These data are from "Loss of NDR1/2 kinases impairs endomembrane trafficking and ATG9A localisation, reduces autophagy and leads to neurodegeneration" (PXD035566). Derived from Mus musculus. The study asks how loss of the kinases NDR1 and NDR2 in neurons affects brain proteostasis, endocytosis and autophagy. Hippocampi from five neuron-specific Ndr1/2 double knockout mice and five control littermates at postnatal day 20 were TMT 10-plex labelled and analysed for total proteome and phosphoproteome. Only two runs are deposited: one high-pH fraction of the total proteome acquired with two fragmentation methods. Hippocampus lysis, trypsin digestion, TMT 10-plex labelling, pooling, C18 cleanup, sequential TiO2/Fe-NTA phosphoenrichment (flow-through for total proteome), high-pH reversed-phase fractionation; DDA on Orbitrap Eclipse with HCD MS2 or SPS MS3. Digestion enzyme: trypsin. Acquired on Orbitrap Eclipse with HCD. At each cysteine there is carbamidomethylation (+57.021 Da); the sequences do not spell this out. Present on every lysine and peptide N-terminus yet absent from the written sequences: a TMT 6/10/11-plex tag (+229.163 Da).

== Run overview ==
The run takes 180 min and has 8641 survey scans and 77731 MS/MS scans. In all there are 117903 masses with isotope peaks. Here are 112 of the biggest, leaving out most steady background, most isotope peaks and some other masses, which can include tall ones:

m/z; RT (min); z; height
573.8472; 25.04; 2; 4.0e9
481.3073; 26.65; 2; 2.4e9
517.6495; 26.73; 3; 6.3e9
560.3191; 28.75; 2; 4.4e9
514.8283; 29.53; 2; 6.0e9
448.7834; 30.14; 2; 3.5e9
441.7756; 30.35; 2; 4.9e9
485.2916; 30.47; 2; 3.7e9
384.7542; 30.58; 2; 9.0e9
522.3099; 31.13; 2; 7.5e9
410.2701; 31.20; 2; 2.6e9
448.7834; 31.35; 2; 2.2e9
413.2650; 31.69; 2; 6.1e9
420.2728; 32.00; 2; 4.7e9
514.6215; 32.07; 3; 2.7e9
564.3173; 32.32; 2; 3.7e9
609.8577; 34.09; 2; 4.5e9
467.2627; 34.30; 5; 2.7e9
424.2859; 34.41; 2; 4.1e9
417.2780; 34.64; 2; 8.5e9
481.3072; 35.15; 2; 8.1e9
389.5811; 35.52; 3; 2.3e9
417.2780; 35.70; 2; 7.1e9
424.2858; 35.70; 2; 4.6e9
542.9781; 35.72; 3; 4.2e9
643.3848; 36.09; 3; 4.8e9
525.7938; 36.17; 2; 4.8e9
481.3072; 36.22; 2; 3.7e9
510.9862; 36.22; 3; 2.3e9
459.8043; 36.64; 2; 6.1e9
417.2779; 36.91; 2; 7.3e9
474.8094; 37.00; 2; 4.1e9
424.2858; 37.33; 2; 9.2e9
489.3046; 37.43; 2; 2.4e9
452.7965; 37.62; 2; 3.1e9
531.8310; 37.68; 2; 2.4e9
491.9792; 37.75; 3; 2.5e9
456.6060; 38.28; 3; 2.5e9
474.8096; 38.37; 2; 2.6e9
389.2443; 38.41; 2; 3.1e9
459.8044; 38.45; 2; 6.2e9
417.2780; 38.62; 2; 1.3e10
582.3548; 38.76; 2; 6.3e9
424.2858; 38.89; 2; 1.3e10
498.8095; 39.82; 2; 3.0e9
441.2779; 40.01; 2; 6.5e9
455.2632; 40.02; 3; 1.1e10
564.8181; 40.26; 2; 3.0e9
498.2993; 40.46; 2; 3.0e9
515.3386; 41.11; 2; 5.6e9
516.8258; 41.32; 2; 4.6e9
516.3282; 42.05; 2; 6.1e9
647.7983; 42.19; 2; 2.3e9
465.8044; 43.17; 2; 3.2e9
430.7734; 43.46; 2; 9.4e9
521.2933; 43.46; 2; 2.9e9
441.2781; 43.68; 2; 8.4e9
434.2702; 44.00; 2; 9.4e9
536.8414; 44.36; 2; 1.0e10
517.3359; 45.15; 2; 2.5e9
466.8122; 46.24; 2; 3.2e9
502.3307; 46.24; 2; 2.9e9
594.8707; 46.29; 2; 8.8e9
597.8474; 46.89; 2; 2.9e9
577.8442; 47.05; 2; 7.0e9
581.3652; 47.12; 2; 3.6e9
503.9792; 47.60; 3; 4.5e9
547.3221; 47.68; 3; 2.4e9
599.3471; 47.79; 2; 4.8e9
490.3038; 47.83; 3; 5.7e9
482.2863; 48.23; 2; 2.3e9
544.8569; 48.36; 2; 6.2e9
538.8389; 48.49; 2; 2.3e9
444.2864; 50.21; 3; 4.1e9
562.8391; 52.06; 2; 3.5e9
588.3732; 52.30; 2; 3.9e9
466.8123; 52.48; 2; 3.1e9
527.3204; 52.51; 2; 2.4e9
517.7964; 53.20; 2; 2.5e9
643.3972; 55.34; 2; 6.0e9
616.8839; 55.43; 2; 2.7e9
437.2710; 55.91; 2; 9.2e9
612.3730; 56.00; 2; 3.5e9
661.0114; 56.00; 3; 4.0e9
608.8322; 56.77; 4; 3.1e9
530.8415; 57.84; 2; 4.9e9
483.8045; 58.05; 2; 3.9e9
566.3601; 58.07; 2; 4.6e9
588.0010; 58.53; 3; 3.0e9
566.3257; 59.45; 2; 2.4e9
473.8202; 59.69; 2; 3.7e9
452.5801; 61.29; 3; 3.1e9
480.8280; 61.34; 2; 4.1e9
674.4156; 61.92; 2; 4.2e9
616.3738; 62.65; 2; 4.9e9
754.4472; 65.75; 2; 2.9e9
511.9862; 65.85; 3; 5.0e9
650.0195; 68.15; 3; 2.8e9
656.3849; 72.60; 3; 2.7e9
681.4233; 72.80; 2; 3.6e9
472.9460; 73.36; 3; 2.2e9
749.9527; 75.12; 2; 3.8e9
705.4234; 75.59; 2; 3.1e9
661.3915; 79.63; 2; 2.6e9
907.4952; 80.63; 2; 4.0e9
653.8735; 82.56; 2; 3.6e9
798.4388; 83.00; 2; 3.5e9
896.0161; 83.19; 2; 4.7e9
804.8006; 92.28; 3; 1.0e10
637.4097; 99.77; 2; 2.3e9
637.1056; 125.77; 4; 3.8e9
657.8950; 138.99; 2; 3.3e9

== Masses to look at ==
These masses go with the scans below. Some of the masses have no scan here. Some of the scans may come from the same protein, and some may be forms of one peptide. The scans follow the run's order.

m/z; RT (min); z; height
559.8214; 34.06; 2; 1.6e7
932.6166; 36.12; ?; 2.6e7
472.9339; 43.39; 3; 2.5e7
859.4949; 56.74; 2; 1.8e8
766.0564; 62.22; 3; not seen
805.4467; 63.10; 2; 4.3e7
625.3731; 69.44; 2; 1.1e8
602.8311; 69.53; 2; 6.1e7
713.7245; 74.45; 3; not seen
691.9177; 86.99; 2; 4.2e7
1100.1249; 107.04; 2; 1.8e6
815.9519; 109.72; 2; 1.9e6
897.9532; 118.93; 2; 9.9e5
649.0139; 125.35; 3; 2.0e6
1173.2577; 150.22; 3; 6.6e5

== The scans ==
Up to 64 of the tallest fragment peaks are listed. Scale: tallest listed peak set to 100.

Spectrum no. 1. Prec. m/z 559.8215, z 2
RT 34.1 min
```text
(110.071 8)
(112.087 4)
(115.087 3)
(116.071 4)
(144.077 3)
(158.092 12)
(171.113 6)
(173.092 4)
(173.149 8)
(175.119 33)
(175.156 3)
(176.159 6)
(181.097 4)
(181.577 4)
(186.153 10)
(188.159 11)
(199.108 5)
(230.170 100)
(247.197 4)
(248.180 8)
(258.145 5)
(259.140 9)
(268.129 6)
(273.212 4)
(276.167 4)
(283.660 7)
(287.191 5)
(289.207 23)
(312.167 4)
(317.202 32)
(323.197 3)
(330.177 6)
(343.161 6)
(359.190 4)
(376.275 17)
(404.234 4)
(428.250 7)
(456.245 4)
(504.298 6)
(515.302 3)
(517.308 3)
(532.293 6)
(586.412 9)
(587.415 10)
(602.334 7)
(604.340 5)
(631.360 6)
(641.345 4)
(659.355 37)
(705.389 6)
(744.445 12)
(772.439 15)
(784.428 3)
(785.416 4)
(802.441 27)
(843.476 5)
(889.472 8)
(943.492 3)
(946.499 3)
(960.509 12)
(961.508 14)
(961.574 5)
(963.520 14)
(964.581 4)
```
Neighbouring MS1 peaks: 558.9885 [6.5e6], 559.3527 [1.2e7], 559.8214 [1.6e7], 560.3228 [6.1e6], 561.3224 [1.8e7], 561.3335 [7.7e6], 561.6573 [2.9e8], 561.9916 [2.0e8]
Ranking: {"SPTSGLATR": "almost certain"}
Source protein: Stxbp5l protein (Stxbp5l, B7ZN50)
What each peak is:
```text
(110.071 8) <?>
(112.087 4) <imm(R-NH3)>
(115.087 3) <?>
(116.071 4) <?>
(144.077 3) <?>
(158.092 12) <y1-NH3>
(171.113 6) <?>
(173.092 4) <?>
(173.149 8) <?>
(175.119 33) <y1>
(175.156 3) <?>
(176.159 6) <?>
(181.097 4) <?>
(181.577 4) <?>
(186.153 10) <?>
(188.159 11) <?>
(199.108 5) <?>
(230.170 100) <tag ion>
(247.197 4) <?>
(248.180 8) <?>
(258.145 5) <int(SGL)>
(259.140 9) <y2-NH3>
(268.129 6) <?>
(273.212 4) <?>
(276.167 4) <y2>
(283.660 7) <?>
(287.191 5) <?>
(289.207 23) <a1>
(312.167 4) <?>
(317.202 32) <b1>
(323.197 3) <?>
(330.177 6) <y3-NH3>
(343.161 6) <int(PTSG)>
(359.190 4) <int(TSGL)>
(376.275 17) <?>
(404.234 4) <?>
(428.250 7) <?>
(456.245 4) <int(PTSGL)>
(504.298 6) <?>
(515.302 3) <b3>
(517.308 3) <y5>
(532.293 6) <?>
(586.412 9) <?>
(587.415 10) <?>
(602.334 7) <b4>
(604.340 5) <y6>
(631.360 6) <a5>
(641.345 4) <b5-H2O>
(659.355 37) <b5>
(705.389 6) <y7>
(744.445 12) <a6>
(772.439 15) <b6>
(784.428 3) <y8-H2O>
(785.416 4) <y8-NH3>
(802.441 27) <y8>
(843.476 5) <b7>
(889.472 8) <?>
(943.492 3) <?>
(946.499 3) <?>
(960.509 12) <?>
(961.508 14) <?>
(961.574 5) <?>
(963.520 14) <?>
(964.581 4) <?>
```

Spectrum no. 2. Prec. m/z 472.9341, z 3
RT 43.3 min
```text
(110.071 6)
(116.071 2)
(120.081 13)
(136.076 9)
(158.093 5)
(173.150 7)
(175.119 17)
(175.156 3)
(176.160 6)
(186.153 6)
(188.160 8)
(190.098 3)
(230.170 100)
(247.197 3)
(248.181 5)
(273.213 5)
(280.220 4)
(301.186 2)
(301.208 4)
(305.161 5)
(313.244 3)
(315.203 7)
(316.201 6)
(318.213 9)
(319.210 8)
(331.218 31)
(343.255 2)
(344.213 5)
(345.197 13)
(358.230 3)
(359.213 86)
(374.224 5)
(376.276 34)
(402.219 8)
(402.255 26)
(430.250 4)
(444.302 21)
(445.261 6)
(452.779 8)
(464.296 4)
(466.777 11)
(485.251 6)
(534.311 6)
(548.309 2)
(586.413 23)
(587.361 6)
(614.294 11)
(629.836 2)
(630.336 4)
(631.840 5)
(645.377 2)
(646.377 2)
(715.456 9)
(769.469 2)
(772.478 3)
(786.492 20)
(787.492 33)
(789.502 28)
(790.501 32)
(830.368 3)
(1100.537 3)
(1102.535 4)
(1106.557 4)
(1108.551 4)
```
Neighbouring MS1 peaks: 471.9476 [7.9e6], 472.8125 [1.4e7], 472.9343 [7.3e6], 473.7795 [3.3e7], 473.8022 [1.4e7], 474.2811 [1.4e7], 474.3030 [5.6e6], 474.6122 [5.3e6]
Ranking: {"KTDEYFR": "highly likely"}
Source protein: TBC1 domain family member 15 (Tbc1d15, Q9CXF4) (or a close relative)
What each peak is:
```text
(110.071 6) <?>
(116.071 2) <?>
(120.081 13) <imm(F)>
(136.076 9) <imm(Y)>
(158.093 5) <y1-NH3>
(173.150 7) <?>
(175.119 17) <y1>
(175.156 3) <?>
(176.160 6) <?>
(186.153 6) <?>
(188.160 8) <?>
(190.098 3) <?>
(230.170 100) <tag ion>
(247.197 3) <?>
(248.181 5) <?>
(273.213 5) <?>
(280.220 4) <?>
(301.186 2) <?>
(301.208 4) <?>
(305.161 5) <y2-NH3>
(313.244 3) <?>
(315.203 7) <?>
(316.201 6) <?>
(318.213 9) <?>
(319.210 8) <?>
(331.218 31) <?>
(343.255 2) <?>
(344.213 5) <?>
(345.197 13) <?>
(358.230 3) <?>
(359.213 86) <?>
(374.224 5) <?>
(376.276 34) <?>
(402.219 8) <?>
(402.255 26) <b3++>
(430.250 4) <?>
(444.302 21) <?>
(445.261 6) <?>
(452.779 8) <?>
(464.296 4) <?>
(466.777 11) <b4++>
(485.251 6) <y3>
(534.311 6) <?>
(548.309 2) <b5++>
(586.413 23) <?>
(587.361 6) <?>
(614.294 11) <y4>
(629.836 2) <?>
(630.336 4) <?>
(631.840 5) <?>
(645.377 2) <?>
(646.377 2) <?>
(715.456 9) <?>
(769.469 2) <?>
(772.478 3) <?>
(786.492 20) <?>
(787.492 33) <?>
(789.502 28) <?>
(790.501 32) <?>
(830.368 3) <y6>
(1100.537 3) <?>
(1102.535 4) <?>
(1106.557 4) <?>
(1108.551 4) <?>
```

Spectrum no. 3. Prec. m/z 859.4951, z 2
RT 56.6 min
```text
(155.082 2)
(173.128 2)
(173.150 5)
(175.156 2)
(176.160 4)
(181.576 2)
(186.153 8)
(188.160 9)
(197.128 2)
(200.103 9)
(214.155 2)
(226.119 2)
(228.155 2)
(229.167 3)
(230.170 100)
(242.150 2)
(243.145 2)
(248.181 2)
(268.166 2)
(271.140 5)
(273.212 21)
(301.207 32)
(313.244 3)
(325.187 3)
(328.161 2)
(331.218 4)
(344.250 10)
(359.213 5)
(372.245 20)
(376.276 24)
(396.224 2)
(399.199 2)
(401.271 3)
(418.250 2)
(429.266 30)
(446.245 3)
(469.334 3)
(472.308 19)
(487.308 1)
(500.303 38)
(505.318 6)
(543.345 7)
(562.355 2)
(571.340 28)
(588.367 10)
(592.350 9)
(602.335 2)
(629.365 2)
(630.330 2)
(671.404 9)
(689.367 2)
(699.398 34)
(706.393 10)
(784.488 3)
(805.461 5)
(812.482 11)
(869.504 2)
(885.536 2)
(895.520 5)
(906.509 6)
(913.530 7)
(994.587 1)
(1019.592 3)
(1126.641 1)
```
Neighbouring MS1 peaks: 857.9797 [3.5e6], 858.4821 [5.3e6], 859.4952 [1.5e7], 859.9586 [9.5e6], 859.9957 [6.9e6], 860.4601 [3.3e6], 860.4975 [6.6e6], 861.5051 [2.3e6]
Ranking: {"AAGAAQLTVNSEK": "almost certain"}
Source protein: AP-3 complex subunit beta-2 (Ap3b2, Q9JME5)
What each peak is:
```text
(155.082 2) <?>
(173.128 2) <?>
(173.150 5) <?>
(175.156 2) <?>
(176.160 4) <?>
(181.576 2) <?>
(186.153 8) <?>
(188.160 9) <?>
(197.128 2) <?>
(200.103 9) <int(AQ)>
(214.155 2) <int(QL-CO)>
(226.119 2) <?>
(228.155 2) <?>
(229.167 3) <?>
(230.170 100) <tag ion>
(242.150 2) <int(QL)>
(243.145 2) <?>
(248.181 2) <?>
(268.166 2) <?>
(271.140 5) <int(AAQ)>
(273.212 21) <a1>
(301.207 32) <b1>
(313.244 3) <?>
(325.187 3) <?>
(328.161 2) <int(GAAQ)>
(331.218 4) <?>
(344.250 10) <a2>
(359.213 5) <?>
(372.245 20) <b2>
(376.276 24) <y1>
(396.224 2) <?>
(399.199 2) <?>
(401.271 3) <a3>
(418.250 2) <?>
(429.266 30) <b3>
(446.245 3) <?>
(469.334 3) <?>
(472.308 19) <a4>
(487.308 1) <y2-H2O>
(500.303 38) <b4>
(505.318 6) <y2>
(543.345 7) <a5>
(562.355 2) <?>
(571.340 28) <b5>
(588.367 10) <?>
(592.350 9) <y3>
(602.335 2) <?>
(629.365 2) <?>
(630.330 2) <?>
(671.404 9) <a6>
(689.367 2) <y4-NH3>
(699.398 34) <b6>
(706.393 10) <y4>
(784.488 3) <a7>
(805.461 5) <y5>
(812.482 11) <b7>
(869.504 2) <?>
(885.536 2) <a8>
(895.520 5) <b8-H2O>
(906.509 6) <y6>
(913.530 7) <b8>
(994.587 1) <b9-H2O>
(1019.592 3) <y7>
(1126.641 1) <b10>
```

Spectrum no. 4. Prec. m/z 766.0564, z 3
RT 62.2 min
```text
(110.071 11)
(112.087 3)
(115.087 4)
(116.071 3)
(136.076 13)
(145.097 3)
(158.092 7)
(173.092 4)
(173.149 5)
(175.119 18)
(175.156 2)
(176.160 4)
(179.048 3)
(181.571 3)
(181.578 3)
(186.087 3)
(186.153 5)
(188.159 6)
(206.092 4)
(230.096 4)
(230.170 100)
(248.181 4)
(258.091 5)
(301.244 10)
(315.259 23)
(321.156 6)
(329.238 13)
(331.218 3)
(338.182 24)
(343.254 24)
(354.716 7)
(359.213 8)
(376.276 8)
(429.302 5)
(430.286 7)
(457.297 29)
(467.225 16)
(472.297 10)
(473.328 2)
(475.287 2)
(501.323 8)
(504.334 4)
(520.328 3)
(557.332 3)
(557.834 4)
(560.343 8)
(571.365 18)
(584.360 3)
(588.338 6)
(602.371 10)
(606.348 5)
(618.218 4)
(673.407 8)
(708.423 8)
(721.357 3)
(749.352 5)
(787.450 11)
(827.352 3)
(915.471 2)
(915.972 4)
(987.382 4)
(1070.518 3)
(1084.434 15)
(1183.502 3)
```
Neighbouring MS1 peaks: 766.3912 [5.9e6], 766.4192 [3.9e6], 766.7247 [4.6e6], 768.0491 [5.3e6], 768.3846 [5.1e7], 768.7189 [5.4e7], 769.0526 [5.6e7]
Ranking: {"VTATANLGRVPCGTSDEYR": "almost certain"}
Source protein: AP-3 complex subunit beta-2 (Ap3b2, Q9JME5)
What each peak is:
```text
(110.071 11) <?>
(112.087 3) <imm(R-NH3)>
(115.087 4) <?>
(116.071 3) <?>
(136.076 13) <imm(Y)>
(145.097 3) <?>
(158.092 7) <y1-NH3>
(173.092 4) <?>
(173.149 5) <?>
(175.119 18) <y1>
(175.156 2) <?>
(176.160 4) <?>
(179.048 3) <?>
(181.571 3) <?>
(181.578 3) <?>
(186.087 3) <?>
(186.153 5) <?>
(188.159 6) <?>
(206.092 4) <?>
(230.096 4) <?>
(230.170 100) <tag ion>
(248.181 4) <?>
(258.091 5) <?>
(301.244 10) <a1>
(315.259 23) <?>
(321.156 6) <y2-NH3>
(329.238 13) <b1>
(331.218 3) <?>
(338.182 24) <y2>
(343.254 24) <?>
(354.716 7) <?>
(359.213 8) <?>
(376.276 8) <?>
(429.302 5) <?>
(430.286 7) <b2>
(457.297 29) <?>
(467.225 16) <y3>
(472.297 10) <?>
(473.328 2) <a3>
(475.287 2) <?>
(501.323 8) <b3>
(504.334 4) <?>
(520.328 3) <?>
(557.332 3) <b9++>
(557.834 4) <b9++ isotope>
(560.343 8) <?>
(571.365 18) <?>
(584.360 3) <b4-H2O>
(588.338 6) <?>
(602.371 10) <b4>
(606.348 5) <?>
(618.218 4) <int(PCGTSD)>
(673.407 8) <b5>
(708.423 8) <?>
(721.357 3) <?>
(749.352 5) <?>
(787.450 11) <b6>
(827.352 3) <y7>
(915.471 2) <b16++>
(915.972 4) <b16++ isotope>
(987.382 4) <y8>
(1070.518 3) <?>
(1084.434 15) <y9>
(1183.502 3) <y10>
```

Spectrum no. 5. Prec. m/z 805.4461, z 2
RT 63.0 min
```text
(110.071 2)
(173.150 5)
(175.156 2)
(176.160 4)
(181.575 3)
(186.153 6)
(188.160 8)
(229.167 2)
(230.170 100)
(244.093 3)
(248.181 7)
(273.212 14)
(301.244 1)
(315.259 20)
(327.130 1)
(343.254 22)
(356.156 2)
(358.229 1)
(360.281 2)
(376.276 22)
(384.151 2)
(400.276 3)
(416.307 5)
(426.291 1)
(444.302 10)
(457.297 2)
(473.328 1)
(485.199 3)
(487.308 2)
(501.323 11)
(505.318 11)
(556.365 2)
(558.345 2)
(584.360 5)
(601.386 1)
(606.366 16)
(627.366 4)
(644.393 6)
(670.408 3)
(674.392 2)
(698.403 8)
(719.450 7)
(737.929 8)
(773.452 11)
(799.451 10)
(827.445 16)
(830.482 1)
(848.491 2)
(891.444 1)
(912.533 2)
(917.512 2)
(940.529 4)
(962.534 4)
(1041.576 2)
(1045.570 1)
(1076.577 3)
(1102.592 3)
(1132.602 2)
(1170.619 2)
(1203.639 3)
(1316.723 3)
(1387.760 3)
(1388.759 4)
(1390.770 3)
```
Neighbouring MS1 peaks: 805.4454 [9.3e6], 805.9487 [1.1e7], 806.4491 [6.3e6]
Ranking: {"LTGM[+15.9949]NEITEK": "almost certain"}
Source protein: AP-3 complex subunit beta-2 (Ap3b2, Q9JME5)
What each peak is:
```text
(110.071 2) <?>
(173.150 5) <?>
(175.156 2) <?>
(176.160 4) <?>
(181.575 3) <?>
(186.153 6) <?>
(188.160 8) <?>
(229.167 2) <?>
(230.170 100) <tag ion>
(244.093 3) <?>
(248.181 7) <?>
(273.212 14) <?>
(301.244 1) <?>
(315.259 20) <a1>
(327.130 1) <?>
(343.254 22) <b1>
(356.156 2) <?>
(358.229 1) <?>
(360.281 2) <?>
(376.276 22) <y1>
(384.151 2) <?>
(400.276 3) <?>
(416.307 5) <a2>
(426.291 1) <b2-H2O>
(444.302 10) <b2>
(457.297 2) <?>
(473.328 1) <a3>
(485.199 3) <?>
(487.308 2) <y2-H2O>
(501.323 11) <b3>
(505.318 11) <y2>
(556.365 2) <?>
(558.345 2) <?>
(584.360 5) <b4-CH4SO>
(601.386 1) <?>
(606.366 16) <y3>
(627.366 4) <?>
(644.393 6) <?>
(670.408 3) <?>
(674.392 2) <?>
(698.403 8) <b5-CH4SO>
(719.450 7) <y4>
(737.929 8) <?>
(773.452 11) <prec-CH4SO++>
(799.451 10) <?>
(827.445 16) <b6-CH4SO>
(830.482 1) <y5-H2O>
(848.491 2) <y5>
(891.444 1) <b6>
(912.533 2) <?>
(917.512 2) <?>
(940.529 4) <b7-CH4SO>
(962.534 4) <y6>
(1041.576 2) <b8-CH4SO>
(1045.570 1) <y7-CH4SO>
(1076.577 3) <?>
(1102.592 3) <y8-CH4SO>
(1132.602 2) <?>
(1170.619 2) <b9-CH4SO>
(1203.639 3) <y9-CH4SO>
(1316.723 3) <?>
(1387.760 3) <?>
(1388.759 4) <?>
(1390.770 3) <?>
```

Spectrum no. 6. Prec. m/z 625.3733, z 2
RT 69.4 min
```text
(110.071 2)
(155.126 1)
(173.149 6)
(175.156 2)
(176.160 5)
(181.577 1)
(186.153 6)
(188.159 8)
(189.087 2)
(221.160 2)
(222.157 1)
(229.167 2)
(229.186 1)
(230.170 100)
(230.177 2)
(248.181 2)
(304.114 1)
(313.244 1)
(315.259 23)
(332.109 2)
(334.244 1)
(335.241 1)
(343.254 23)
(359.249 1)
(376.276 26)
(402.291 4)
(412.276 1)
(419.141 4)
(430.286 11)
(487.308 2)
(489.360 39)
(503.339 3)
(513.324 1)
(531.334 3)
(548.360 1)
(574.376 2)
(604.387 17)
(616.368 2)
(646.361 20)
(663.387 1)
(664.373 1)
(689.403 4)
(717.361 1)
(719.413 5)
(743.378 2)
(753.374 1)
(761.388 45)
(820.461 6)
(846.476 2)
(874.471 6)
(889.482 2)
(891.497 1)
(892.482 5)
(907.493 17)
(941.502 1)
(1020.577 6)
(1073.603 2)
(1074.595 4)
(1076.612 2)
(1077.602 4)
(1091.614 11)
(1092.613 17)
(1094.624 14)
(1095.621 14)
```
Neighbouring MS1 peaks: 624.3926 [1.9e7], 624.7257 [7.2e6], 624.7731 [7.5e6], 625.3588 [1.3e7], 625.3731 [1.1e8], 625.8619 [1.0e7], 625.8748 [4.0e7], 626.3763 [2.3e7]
Ranking: {"LSTDDLK": "almost certain"}
Source protein: Sodium channel regulatory subunit beta-2 (Scn2b, Q56A07)
What each peak is:
```text
(110.071 2) <?>
(155.126 1) <?>
(173.149 6) <?>
(175.156 2) <?>
(176.160 5) <?>
(181.577 1) <?>
(186.153 6) <?>
(188.159 8) <?>
(189.087 2) <int(ST)>
(221.160 2) <?>
(222.157 1) <?>
(229.167 2) <?>
(229.186 1) <?>
(230.170 100) <tag ion>
(230.177 2) <?>
(248.181 2) <?>
(304.114 1) <int(STD)>
(313.244 1) <?>
(315.259 23) <a1>
(332.109 2) <int(TDD)>
(334.244 1) <?>
(335.241 1) <?>
(343.254 23) <b1>
(359.249 1) <y1-NH3>
(376.276 26) <y1>
(402.291 4) <a2>
(412.276 1) <b2-H2O>
(419.141 4) <int(STDD)>
(430.286 11) <b2>
(487.308 2) <?>
(489.360 39) <y2>
(503.339 3) <a3>
(513.324 1) <b3-H2O>
(531.334 3) <b3>
(548.360 1) <?>
(574.376 2) <?>
(604.387 17) <y3>
(616.368 2) <prec-H2O++>
(646.361 20) <b4>
(663.387 1) <?>
(664.373 1) <?>
(689.403 4) <?>
(717.361 1) <?>
(719.413 5) <y4>
(743.378 2) <b5-H2O>
(753.374 1) <?>
(761.388 45) <b5>
(820.461 6) <y5>
(846.476 2) <a6>
(874.471 6) <b6>
(889.482 2) <y6-H2O>
(891.497 1) <?>
(892.482 5) <?>
(907.493 17) <y6>
(941.502 1) <?>
(1020.577 6) <?>
(1073.603 2) <?>
(1074.595 4) <?>
(1076.612 2) <?>
(1077.602 4) <?>
(1091.614 11) <?>
(1092.613 17) <?>
(1094.624 14) <?>
(1095.621 14) <?>
```

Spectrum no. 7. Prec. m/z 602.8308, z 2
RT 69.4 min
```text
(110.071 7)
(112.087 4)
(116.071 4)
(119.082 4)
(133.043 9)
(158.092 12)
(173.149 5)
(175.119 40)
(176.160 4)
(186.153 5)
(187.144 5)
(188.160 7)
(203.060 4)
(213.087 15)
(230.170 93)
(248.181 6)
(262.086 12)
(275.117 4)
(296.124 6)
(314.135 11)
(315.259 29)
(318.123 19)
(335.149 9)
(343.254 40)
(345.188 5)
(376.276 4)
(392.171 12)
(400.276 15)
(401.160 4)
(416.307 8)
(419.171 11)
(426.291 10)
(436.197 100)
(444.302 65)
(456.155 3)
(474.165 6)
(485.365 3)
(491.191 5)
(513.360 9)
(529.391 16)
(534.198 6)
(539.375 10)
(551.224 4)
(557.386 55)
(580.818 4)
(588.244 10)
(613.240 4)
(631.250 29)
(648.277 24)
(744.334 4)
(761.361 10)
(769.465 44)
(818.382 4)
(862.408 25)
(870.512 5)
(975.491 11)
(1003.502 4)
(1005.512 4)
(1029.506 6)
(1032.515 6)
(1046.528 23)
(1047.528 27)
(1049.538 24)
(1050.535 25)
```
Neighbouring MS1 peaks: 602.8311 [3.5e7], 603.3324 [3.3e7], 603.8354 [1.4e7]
Ranking: {"LTLPDTCR": "almost certain"}
Source protein: AP-3 complex subunit beta-2 (Ap3b2, Q9JME5)
What each peak is:
```text
(110.071 7) <?>
(112.087 4) <imm(R-NH3)>
(116.071 4) <?>
(119.082 4) <?>
(133.043 9) <imm(C(cam))>
(158.092 12) <y1-NH3>
(173.149 5) <?>
(175.119 40) <y1>
(176.160 4) <?>
(186.153 5) <?>
(187.144 5) <?>
(188.160 7) <?>
(203.060 4) <?>
(213.087 15) <int(PD)>
(230.170 93) <tag ion>
(248.181 6) <?>
(262.086 12) <int(TC)>
(275.117 4) <?>
(296.124 6) <int(PDT-H2O)>
(314.135 11) <int(PDT)>
(315.259 29) <a1>
(318.123 19) <y2-NH3>
(335.149 9) <y2>
(343.254 40) <b1>
(345.188 5) <?>
(376.276 4) <?>
(392.171 12) <?>
(400.276 15) <?>
(401.160 4) <?>
(416.307 8) <a2>
(419.171 11) <y3-NH3>
(426.291 10) <b2-H2O>
(436.197 100) <y3>
(444.302 65) <b2>
(456.155 3) <?>
(474.165 6) <int(PDTC)>
(485.365 3) <?>
(491.191 5) <?>
(513.360 9) <?>
(529.391 16) <a3>
(534.198 6) <y4-NH3>
(539.375 10) <b3-H2O>
(551.224 4) <y4>
(557.386 55) <b3>
(580.818 4) <?>
(588.244 10) <?>
(613.240 4) <?>
(631.250 29) <y5-NH3>
(648.277 24) <y5>
(744.334 4) <y6-NH3>
(761.361 10) <y6>
(769.465 44) <b5>
(818.382 4) <?>
(862.408 25) <y7>
(870.512 5) <b6>
(975.491 11) <?>
(1003.502 4) <?>
(1005.512 4) <?>
(1029.506 6) <?>
(1032.515 6) <?>
(1046.528 23) <?>
(1047.528 27) <?>
(1049.538 24) <?>
(1050.535 25) <?>
```

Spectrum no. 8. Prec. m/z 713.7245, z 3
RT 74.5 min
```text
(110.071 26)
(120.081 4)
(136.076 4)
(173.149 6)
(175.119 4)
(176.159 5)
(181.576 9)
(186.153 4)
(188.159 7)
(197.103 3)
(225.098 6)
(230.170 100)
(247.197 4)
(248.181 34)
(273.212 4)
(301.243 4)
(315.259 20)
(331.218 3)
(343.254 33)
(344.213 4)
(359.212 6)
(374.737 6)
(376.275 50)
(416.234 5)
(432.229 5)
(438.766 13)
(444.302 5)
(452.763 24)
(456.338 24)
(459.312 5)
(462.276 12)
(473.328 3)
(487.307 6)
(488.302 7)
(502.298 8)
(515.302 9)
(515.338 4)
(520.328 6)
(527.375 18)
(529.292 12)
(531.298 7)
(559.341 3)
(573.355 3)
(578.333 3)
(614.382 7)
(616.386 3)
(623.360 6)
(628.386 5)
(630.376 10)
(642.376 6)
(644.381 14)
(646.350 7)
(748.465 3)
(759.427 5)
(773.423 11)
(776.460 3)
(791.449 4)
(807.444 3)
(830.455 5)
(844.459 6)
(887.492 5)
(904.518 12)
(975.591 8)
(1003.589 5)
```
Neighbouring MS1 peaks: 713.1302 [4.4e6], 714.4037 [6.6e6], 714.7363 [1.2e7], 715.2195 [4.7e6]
Ranking: {"RYNLQVLEAEGNM[+15.9949]K": "highly likely"}
Source protein: FAD synthase (Flad1, Q8R123)
What each peak is:
```text
(110.071 26) <?>
(120.081 4) <?>
(136.076 4) <imm(Y)>
(173.149 6) <?>
(175.119 4) <?>
(176.159 5) <?>
(181.576 9) <?>
(186.153 4) <?>
(188.159 7) <?>
(197.103 3) <?>
(225.098 6) <?>
(230.170 100) <tag ion>
(247.197 4) <?>
(248.181 34) <?>
(273.212 4) <?>
(301.243 4) <?>
(315.259 20) <?>
(331.218 3) <?>
(343.254 33) <?>
(344.213 4) <?>
(359.212 6) <?>
(374.737 6) <?>
(376.275 50) <y1>
(416.234 5) <?>
(432.229 5) <?>
(438.766 13) <?>
(444.302 5) <?>
(452.763 24) <b5++>
(456.338 24) <?>
(459.312 5) <y2-CH4SO>
(462.276 12) <?>
(473.328 3) <?>
(487.307 6) <?>
(488.302 7) <?>
(502.298 8) <b6++>
(515.302 9) <?>
(515.338 4) <?>
(520.328 6) <?>
(527.375 18) <?>
(529.292 12) <?>
(531.298 7) <?>
(559.341 3) <?>
(573.355 3) <y3-CH4SO>
(578.333 3) <?>
(614.382 7) <?>
(616.386 3) <?>
(623.360 6) <b8++>
(628.386 5) <?>
(630.376 10) <y4-CH4SO>
(642.376 6) <?>
(644.381 14) <?>
(646.350 7) <b3-NH3>
(748.465 3) <a4>
(759.427 5) <?>
(773.423 11) <?>
(776.460 3) <b4>
(791.449 4) <?>
(807.444 3) <?>
(830.455 5) <y6-CH4SO>
(844.459 6) <?>
(887.492 5) <b5-NH3>
(904.518 12) <b5>
(975.591 8) <a6>
(1003.589 5) <b6>
```

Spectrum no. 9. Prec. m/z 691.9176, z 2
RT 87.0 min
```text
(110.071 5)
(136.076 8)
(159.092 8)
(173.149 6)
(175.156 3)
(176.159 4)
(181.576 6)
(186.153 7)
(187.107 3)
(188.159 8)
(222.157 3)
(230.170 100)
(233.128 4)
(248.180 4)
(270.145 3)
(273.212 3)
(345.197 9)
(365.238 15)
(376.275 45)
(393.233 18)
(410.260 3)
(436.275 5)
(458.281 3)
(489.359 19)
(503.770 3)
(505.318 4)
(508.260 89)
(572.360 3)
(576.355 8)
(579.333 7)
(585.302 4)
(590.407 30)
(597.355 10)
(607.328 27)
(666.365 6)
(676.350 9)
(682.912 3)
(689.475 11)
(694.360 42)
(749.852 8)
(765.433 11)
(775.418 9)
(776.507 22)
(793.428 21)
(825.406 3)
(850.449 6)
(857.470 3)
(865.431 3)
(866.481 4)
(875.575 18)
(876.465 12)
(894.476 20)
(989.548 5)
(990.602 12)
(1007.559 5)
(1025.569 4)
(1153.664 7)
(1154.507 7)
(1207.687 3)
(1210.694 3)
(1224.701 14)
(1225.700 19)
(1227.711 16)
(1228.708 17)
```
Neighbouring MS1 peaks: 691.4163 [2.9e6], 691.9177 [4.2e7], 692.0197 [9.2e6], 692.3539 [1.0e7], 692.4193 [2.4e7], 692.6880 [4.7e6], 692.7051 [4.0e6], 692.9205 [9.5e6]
Ranking: {"YDVSVTLK": "almost certain"}
Source protein: Sodium channel regulatory subunit beta-2 (Scn2b, Q56A07)
What each peak is:
```text
(110.071 5) <?>
(136.076 8) <imm(Y)>
(159.092 8) <?>
(173.149 6) <?>
(175.156 3) <?>
(176.159 4) <?>
(181.576 6) <?>
(186.153 7) <?>
(187.107 3) <int(VS)>
(188.159 8) <?>
(222.157 3) <?>
(230.170 100) <tag ion>
(233.128 4) <?>
(248.180 4) <?>
(270.145 3) <?>
(273.212 3) <?>
(345.197 9) <?>
(365.238 15) <a1>
(376.275 45) <y1>
(393.233 18) <b1>
(410.260 3) <?>
(436.275 5) <?>
(458.281 3) <?>
(489.359 19) <y2>
(503.770 3) <?>
(505.318 4) <?>
(508.260 89) <b2>
(572.360 3) <?>
(576.355 8) <?>
(579.333 7) <a3>
(585.302 4) <?>
(590.407 30) <y3>
(597.355 10) <?>
(607.328 27) <b3>
(666.365 6) <a4>
(676.350 9) <b4-H2O>
(682.912 3) <prec-H2O++>
(689.475 11) <y4>
(694.360 42) <b4>
(749.852 8) <?>
(765.433 11) <a5>
(775.418 9) <b5-H2O>
(776.507 22) <y5>
(793.428 21) <b5>
(825.406 3) <?>
(850.449 6) <?>
(857.470 3) <?>
(865.431 3) <?>
(866.481 4) <a6>
(875.575 18) <y6>
(876.465 12) <b6-H2O>
(894.476 20) <b6>
(989.548 5) <b7-H2O>
(990.602 12) <y7>
(1007.559 5) <b7>
(1025.569 4) <?>
(1153.664 7) <?>
(1154.507 7) <?>
(1207.687 3) <?>
(1210.694 3) <?>
(1224.701 14) <?>
(1225.700 19) <?>
(1227.711 16) <?>
(1228.708 17) <?>
```

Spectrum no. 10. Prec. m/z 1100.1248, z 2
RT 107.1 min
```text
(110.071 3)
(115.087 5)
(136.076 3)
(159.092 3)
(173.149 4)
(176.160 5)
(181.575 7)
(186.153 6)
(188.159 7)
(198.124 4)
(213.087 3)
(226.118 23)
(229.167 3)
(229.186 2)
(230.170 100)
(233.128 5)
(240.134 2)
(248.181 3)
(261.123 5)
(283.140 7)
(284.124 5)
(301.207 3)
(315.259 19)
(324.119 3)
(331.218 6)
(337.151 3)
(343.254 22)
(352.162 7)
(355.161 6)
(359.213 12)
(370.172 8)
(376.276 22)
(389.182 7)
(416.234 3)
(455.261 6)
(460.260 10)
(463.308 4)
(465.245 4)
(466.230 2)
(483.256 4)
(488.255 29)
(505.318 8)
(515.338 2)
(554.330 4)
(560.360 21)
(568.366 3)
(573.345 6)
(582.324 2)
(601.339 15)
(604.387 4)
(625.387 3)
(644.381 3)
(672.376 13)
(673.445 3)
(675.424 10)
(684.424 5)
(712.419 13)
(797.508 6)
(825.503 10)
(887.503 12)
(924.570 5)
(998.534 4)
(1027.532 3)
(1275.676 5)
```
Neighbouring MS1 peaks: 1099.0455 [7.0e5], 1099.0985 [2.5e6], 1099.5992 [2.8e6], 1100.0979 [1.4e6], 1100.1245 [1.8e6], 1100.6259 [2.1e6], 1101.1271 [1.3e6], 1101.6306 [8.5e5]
Ranking: {"LPQGSLVPYQPDAVEK": "almost certain"}
Source protein: FAD synthase (Flad1, Q8R123)
What each peak is:
```text
(110.071 3) <?>
(115.087 5) <?>
(136.076 3) <imm(Y)>
(159.092 3) <?>
(173.149 4) <?>
(176.160 5) <?>
(181.575 7) <?>
(186.153 6) <?>
(188.159 7) <?>
(198.124 4) <?>
(213.087 3) <?>
(226.118 23) <?>
(229.167 3) <?>
(229.186 2) <?>
(230.170 100) <tag ion>
(233.128 5) <?>
(240.134 2) <?>
(248.181 3) <?>
(261.123 5) <?>
(283.140 7) <int(PQG)>
(284.124 5) <int(PDA)>
(301.207 3) <?>
(315.259 19) <a1>
(324.119 3) <?>
(331.218 6) <?>
(337.151 3) <?>
(343.254 22) <b1>
(352.162 7) <?>
(355.161 6) <?>
(359.213 12) <?>
(370.172 8) <int(PQGS)>
(376.276 22) <y1>
(389.182 7) <int(PYQ)>
(416.234 3) <?>
(455.261 6) <?>
(460.260 10) <?>
(463.308 4) <?>
(465.245 4) <?>
(466.230 2) <?>
(483.256 4) <int(PQGSL)>
(488.255 29) <?>
(505.318 8) <y2>
(515.338 2) <?>
(554.330 4) <?>
(560.360 21) <?>
(568.366 3) <b3>
(573.345 6) <?>
(582.324 2) <int(PQGSLV)>
(601.339 15) <?>
(604.387 4) <y3>
(625.387 3) <b4>
(644.381 3) <?>
(672.376 13) <?>
(673.445 3) <?>
(675.424 10) <y4>
(684.424 5) <a5>
(712.419 13) <b5>
(797.508 6) <a6>
(825.503 10) <b6>
(887.503 12) <y6>
(924.570 5) <b7>
(998.534 4) <y7-NH3>
(1027.532 3) <?>
(1275.676 5) <y9>
```
Looks chimeric with: EELAPQEPQWSLPSK, charge 2, m/z 1099.10; its peaks: y2 (463.308), b2 (488.255), y3 (560.360), b3 (601.339), b4 (672.376), y4 (673.445)

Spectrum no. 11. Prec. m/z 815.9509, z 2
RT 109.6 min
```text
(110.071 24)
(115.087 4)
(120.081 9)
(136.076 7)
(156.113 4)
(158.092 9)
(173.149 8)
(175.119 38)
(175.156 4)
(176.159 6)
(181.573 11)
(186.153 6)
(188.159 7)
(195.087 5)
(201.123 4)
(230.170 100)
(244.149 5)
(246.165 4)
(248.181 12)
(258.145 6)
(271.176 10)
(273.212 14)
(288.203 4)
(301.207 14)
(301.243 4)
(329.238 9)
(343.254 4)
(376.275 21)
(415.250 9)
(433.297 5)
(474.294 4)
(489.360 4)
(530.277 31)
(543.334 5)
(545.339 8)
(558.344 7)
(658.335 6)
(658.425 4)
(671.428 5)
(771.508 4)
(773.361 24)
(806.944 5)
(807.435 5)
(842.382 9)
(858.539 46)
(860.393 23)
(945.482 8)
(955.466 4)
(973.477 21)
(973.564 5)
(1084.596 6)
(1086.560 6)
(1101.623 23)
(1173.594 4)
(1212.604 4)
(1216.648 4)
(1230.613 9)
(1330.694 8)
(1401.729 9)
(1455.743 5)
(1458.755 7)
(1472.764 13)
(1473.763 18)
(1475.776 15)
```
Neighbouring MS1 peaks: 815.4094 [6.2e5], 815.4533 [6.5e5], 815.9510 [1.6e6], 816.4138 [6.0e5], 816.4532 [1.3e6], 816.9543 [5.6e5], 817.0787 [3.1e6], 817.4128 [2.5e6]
Ranking: {"ANDQDSLISGILR": "almost certain"}
Source protein: TBC1 domain family member 15 (Tbc1d15, Q9CXF4)
What each peak is:
```text
(110.071 24) <?>
(115.087 4) <?>
(120.081 9) <?>
(136.076 7) <?>
(156.113 4) <?>
(158.092 9) <y1-NH3>
(173.149 8) <?>
(175.119 38) <y1>
(175.156 4) <?>
(176.159 6) <?>
(181.573 11) <?>
(186.153 6) <?>
(188.159 7) <?>
(195.087 5) <?>
(201.123 4) <int(SL)>
(230.170 100) <tag ion>
(244.149 5) <?>
(246.165 4) <?>
(248.181 12) <?>
(258.145 6) <int(ISG)>
(271.176 10) <y2-NH3>
(273.212 14) <a1>
(288.203 4) <y2>
(301.207 14) <b1>
(301.243 4) <?>
(329.238 9) <?>
(343.254 4) <?>
(376.275 21) <?>
(415.250 9) <b2>
(433.297 5) <?>
(474.294 4) <?>
(489.360 4) <?>
(530.277 31) <b3>
(543.334 5) <?>
(545.339 8) <y5>
(558.344 7) <?>
(658.335 6) <b4>
(658.425 4) <y6>
(671.428 5) <?>
(771.508 4) <y7>
(773.361 24) <b5>
(806.944 5) <prec-H2O++>
(807.435 5) <prec-NH3++>
(842.382 9) <b6-H2O>
(858.539 46) <y8>
(860.393 23) <b6>
(945.482 8) <a7>
(955.466 4) <b7-H2O>
(973.477 21) <b7>
(973.564 5) <y9>
(1084.596 6) <y10-NH3>
(1086.560 6) <b8>
(1101.623 23) <y10>
(1173.594 4) <b9>
(1212.604 4) <b10-H2O>
(1216.648 4) <y11>
(1230.613 9) <b10>
(1330.694 8) <y12>
(1401.729 9) <?>
(1455.743 5) <?>
(1458.755 7) <?>
(1472.764 13) <?>
(1473.763 18) <?>
(1475.776 15) <?>
```

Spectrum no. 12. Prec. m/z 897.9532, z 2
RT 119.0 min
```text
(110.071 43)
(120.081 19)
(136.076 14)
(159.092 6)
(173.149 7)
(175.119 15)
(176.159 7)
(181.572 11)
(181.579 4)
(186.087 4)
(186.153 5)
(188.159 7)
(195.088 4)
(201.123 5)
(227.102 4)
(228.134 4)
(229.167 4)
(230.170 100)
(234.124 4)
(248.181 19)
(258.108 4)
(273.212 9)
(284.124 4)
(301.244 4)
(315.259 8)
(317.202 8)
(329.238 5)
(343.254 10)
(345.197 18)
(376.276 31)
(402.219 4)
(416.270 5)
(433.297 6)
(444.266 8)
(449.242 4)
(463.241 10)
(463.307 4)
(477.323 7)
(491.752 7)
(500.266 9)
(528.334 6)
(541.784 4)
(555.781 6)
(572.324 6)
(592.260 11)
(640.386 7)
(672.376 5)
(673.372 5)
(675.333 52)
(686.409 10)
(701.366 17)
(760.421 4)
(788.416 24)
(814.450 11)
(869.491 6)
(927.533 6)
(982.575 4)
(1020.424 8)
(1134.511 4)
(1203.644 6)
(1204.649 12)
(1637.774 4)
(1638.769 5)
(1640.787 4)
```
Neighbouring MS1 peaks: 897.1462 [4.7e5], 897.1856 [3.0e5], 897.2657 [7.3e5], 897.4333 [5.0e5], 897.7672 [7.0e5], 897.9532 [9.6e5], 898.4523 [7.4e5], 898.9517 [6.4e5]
Ranking: {"SCDGNQELLNFLR": "highly likely"}
Source protein: Tyrosine-protein kinase BAZ1B (Baz1b, Q9Z277)
What each peak is:
```text
(110.071 43) <?>
(120.081 19) <imm(F)>
(136.076 14) <?>
(159.092 6) <?>
(173.149 7) <?>
(175.119 15) <y1>
(176.159 7) <?>
(181.572 11) <?>
(181.579 4) <?>
(186.087 4) <?>
(186.153 5) <?>
(188.159 7) <?>
(195.088 4) <?>
(201.123 5) <?>
(227.102 4) <?>
(228.134 4) <?>
(229.167 4) <?>
(230.170 100) <tag ion>
(234.124 4) <?>
(248.181 19) <?>
(258.108 4) <?>
(273.212 9) <?>
(284.124 4) <?>
(301.244 4) <?>
(315.259 8) <?>
(317.202 8) <b1>
(329.238 5) <?>
(343.254 10) <?>
(345.197 18) <?>
(376.276 31) <?>
(402.219 4) <?>
(416.270 5) <?>
(433.297 6) <?>
(444.266 8) <?>
(449.242 4) <a2>
(463.241 10) <?>
(463.307 4) <?>
(477.323 7) <?>
(491.752 7) <?>
(500.266 9) <?>
(528.334 6) <?>
(541.784 4) <?>
(555.781 6) <?>
(572.324 6) <?>
(592.260 11) <b3>
(640.386 7) <?>
(672.376 5) <?>
(673.372 5) <?>
(675.333 52) <?>
(686.409 10) <?>
(701.366 17) <?>
(760.421 4) <?>
(788.416 24) <?>
(814.450 11) <?>
(869.491 6) <?>
(927.533 6) <?>
(982.575 4) <?>
(1020.424 8) <b7>
(1134.511 4) <?>
(1203.644 6) <y10>
(1204.649 12) <?>
(1637.774 4) <?>
(1638.769 5) <?>
(1640.787 4) <?>
```

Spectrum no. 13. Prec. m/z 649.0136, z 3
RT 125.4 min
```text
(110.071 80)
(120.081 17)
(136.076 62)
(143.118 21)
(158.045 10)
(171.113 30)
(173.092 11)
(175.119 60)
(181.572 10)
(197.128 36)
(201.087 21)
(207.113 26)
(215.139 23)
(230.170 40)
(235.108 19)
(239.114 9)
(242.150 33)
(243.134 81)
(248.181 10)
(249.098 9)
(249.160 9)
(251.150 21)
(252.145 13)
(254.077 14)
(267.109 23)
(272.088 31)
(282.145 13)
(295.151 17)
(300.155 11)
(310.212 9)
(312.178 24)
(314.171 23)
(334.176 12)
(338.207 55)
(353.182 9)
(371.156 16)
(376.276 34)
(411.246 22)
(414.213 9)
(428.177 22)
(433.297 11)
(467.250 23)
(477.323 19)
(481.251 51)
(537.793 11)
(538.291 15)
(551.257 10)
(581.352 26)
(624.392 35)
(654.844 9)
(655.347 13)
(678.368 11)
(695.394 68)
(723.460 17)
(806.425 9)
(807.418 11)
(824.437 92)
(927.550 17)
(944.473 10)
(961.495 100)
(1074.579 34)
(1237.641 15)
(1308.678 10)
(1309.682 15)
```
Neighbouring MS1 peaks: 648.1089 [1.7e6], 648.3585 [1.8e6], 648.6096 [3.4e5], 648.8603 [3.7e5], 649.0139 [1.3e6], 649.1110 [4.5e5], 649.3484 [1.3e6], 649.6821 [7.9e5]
Ranking: unassigned

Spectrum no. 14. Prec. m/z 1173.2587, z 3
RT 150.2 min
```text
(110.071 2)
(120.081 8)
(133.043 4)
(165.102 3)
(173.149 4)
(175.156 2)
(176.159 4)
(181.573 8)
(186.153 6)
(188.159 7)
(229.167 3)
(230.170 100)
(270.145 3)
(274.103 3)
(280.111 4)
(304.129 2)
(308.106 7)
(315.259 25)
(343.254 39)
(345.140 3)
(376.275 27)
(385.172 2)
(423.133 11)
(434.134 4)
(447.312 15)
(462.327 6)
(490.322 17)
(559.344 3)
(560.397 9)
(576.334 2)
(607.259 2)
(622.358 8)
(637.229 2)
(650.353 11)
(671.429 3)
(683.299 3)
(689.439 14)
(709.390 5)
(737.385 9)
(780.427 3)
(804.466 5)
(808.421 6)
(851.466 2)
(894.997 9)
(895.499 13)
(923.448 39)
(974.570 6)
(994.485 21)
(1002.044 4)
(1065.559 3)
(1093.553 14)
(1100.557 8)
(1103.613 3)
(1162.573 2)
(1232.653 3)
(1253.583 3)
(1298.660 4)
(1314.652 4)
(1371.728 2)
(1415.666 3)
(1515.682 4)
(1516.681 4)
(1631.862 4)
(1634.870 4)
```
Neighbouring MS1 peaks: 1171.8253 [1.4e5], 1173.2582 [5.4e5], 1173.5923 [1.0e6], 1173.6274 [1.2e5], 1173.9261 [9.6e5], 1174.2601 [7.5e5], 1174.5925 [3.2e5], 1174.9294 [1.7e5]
Ranking: {"LFCSADAVCFDVDSTVIREEGIDELAK": "almost certain"}
Source protein: Phosphoserine phosphatase (Psph, Q99LS3)
What each peak is:
```text
(110.071 2) <?>
(120.081 8) <imm(F)>
(133.043 4) <imm(C(cam))>
(165.102 3) <?>
(173.149 4) <?>
(175.156 2) <?>
(176.159 4) <?>
(181.573 8) <?>
(186.153 6) <?>
(188.159 7) <?>
(229.167 3) <?>
(230.170 100) <tag ion>
(270.145 3) <?>
(274.103 3) <int(SAD)>
(280.111 4) <int(FC-CO)>
(304.129 2) <?>
(308.106 7) <int(FC)>
(315.259 25) <a1>
(343.254 39) <b1>
(345.140 3) <int(SADA)>
(376.275 27) <y1>
(385.172 2) <?>
(423.133 11) <int(CFD)>
(434.134 4) <int(CSAD)>
(447.312 15) <y2>
(462.327 6) <a2>
(490.322 17) <b2>
(559.344 3) <?>
(560.397 9) <y3>
(576.334 2) <?>
(607.259 2) <?>
(622.358 8) <a3>
(637.229 2) <?>
(650.353 11) <b3>
(671.429 3) <y4-H2O>
(683.299 3) <?>
(689.439 14) <y4>
(709.390 5) <a4>
(737.385 9) <b4>
(780.427 3) <a5>
(804.466 5) <y5>
(808.421 6) <b5>
(851.466 2) <?>
(894.997 9) <y14++>
(895.499 13) <y14++ isotope>
(923.448 39) <b6>
(974.570 6) <y7>
(994.485 21) <b7>
(1002.044 4) <y16++>
(1065.559 3) <a8>
(1093.553 14) <b8>
(1100.557 8) <?>
(1103.613 3) <y8>
(1162.573 2) <?>
(1232.653 3) <y9>
(1253.583 3) <b9>
(1298.660 4) <?>
(1314.652 4) <?>
(1371.728 2) <y10-NH3>
(1415.666 3) <?>
(1515.682 4) <b11>
(1516.681 4) <b11 isotope>
(1631.862 4) <?>
(1634.870 4) <?>
```

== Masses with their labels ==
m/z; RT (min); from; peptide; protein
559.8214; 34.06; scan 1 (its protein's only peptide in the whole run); SPTSGLATR; Stxbp5l (rests on one peptide)
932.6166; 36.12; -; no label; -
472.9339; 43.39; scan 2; KTDEYFR; Tbc1d15 (or a close relative)
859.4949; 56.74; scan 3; AAGAAQLTVNSEK; Ap3b2
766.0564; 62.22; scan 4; VTATANLGRVPCGTSDEYR; Ap3b2
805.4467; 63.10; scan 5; LTGM[+15.9949]NEITEK; Ap3b2
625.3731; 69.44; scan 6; LSTDDLK; Scn2b
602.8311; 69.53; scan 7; LTLPDTCR; Ap3b2
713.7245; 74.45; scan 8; RYNLQVLEAEGNM[+15.9949]K; Flad1
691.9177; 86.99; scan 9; YDVSVTLK; Scn2b
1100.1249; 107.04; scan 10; LPQGSLVPYQPDAVEK; Flad1
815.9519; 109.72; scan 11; ANDQDSLISGILR; Tbc1d15
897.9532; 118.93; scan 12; SCDGNQELLNFLR; Baz1b
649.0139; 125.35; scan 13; no label; -
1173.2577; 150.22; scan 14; LFCSADAVCFDVDSTVIREEGIDELAK; Psph

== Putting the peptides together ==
- Scans 2 and 11: 2 peptides of TBC1 domain family member 15 (Tbc1d15, Q9CXF4). These scans cover residues 27-39 and 362-368 of its 671 residues. 1 of the peptides could also come from a close relative.
- Scans 3, 4, 5 and 7: 4 peptides of AP-3 complex subunit beta-2 (Ap3b2, Q9JME5). These scans cover residues 989-1006, 1015-1033 and 1053-1065 of its 1082 residues.
- Scans 6 and 9: 2 peptides of Sodium channel regulatory subunit beta-2 (Scn2b, Q56A07). These scans cover residues 108-115 and 191-197 of its 215 residues.
- Scans 8 and 10: 2 peptides of FAD synthase (Flad1, Q8R123). These scans cover residues 251-266 and 360-373 of its 492 residues.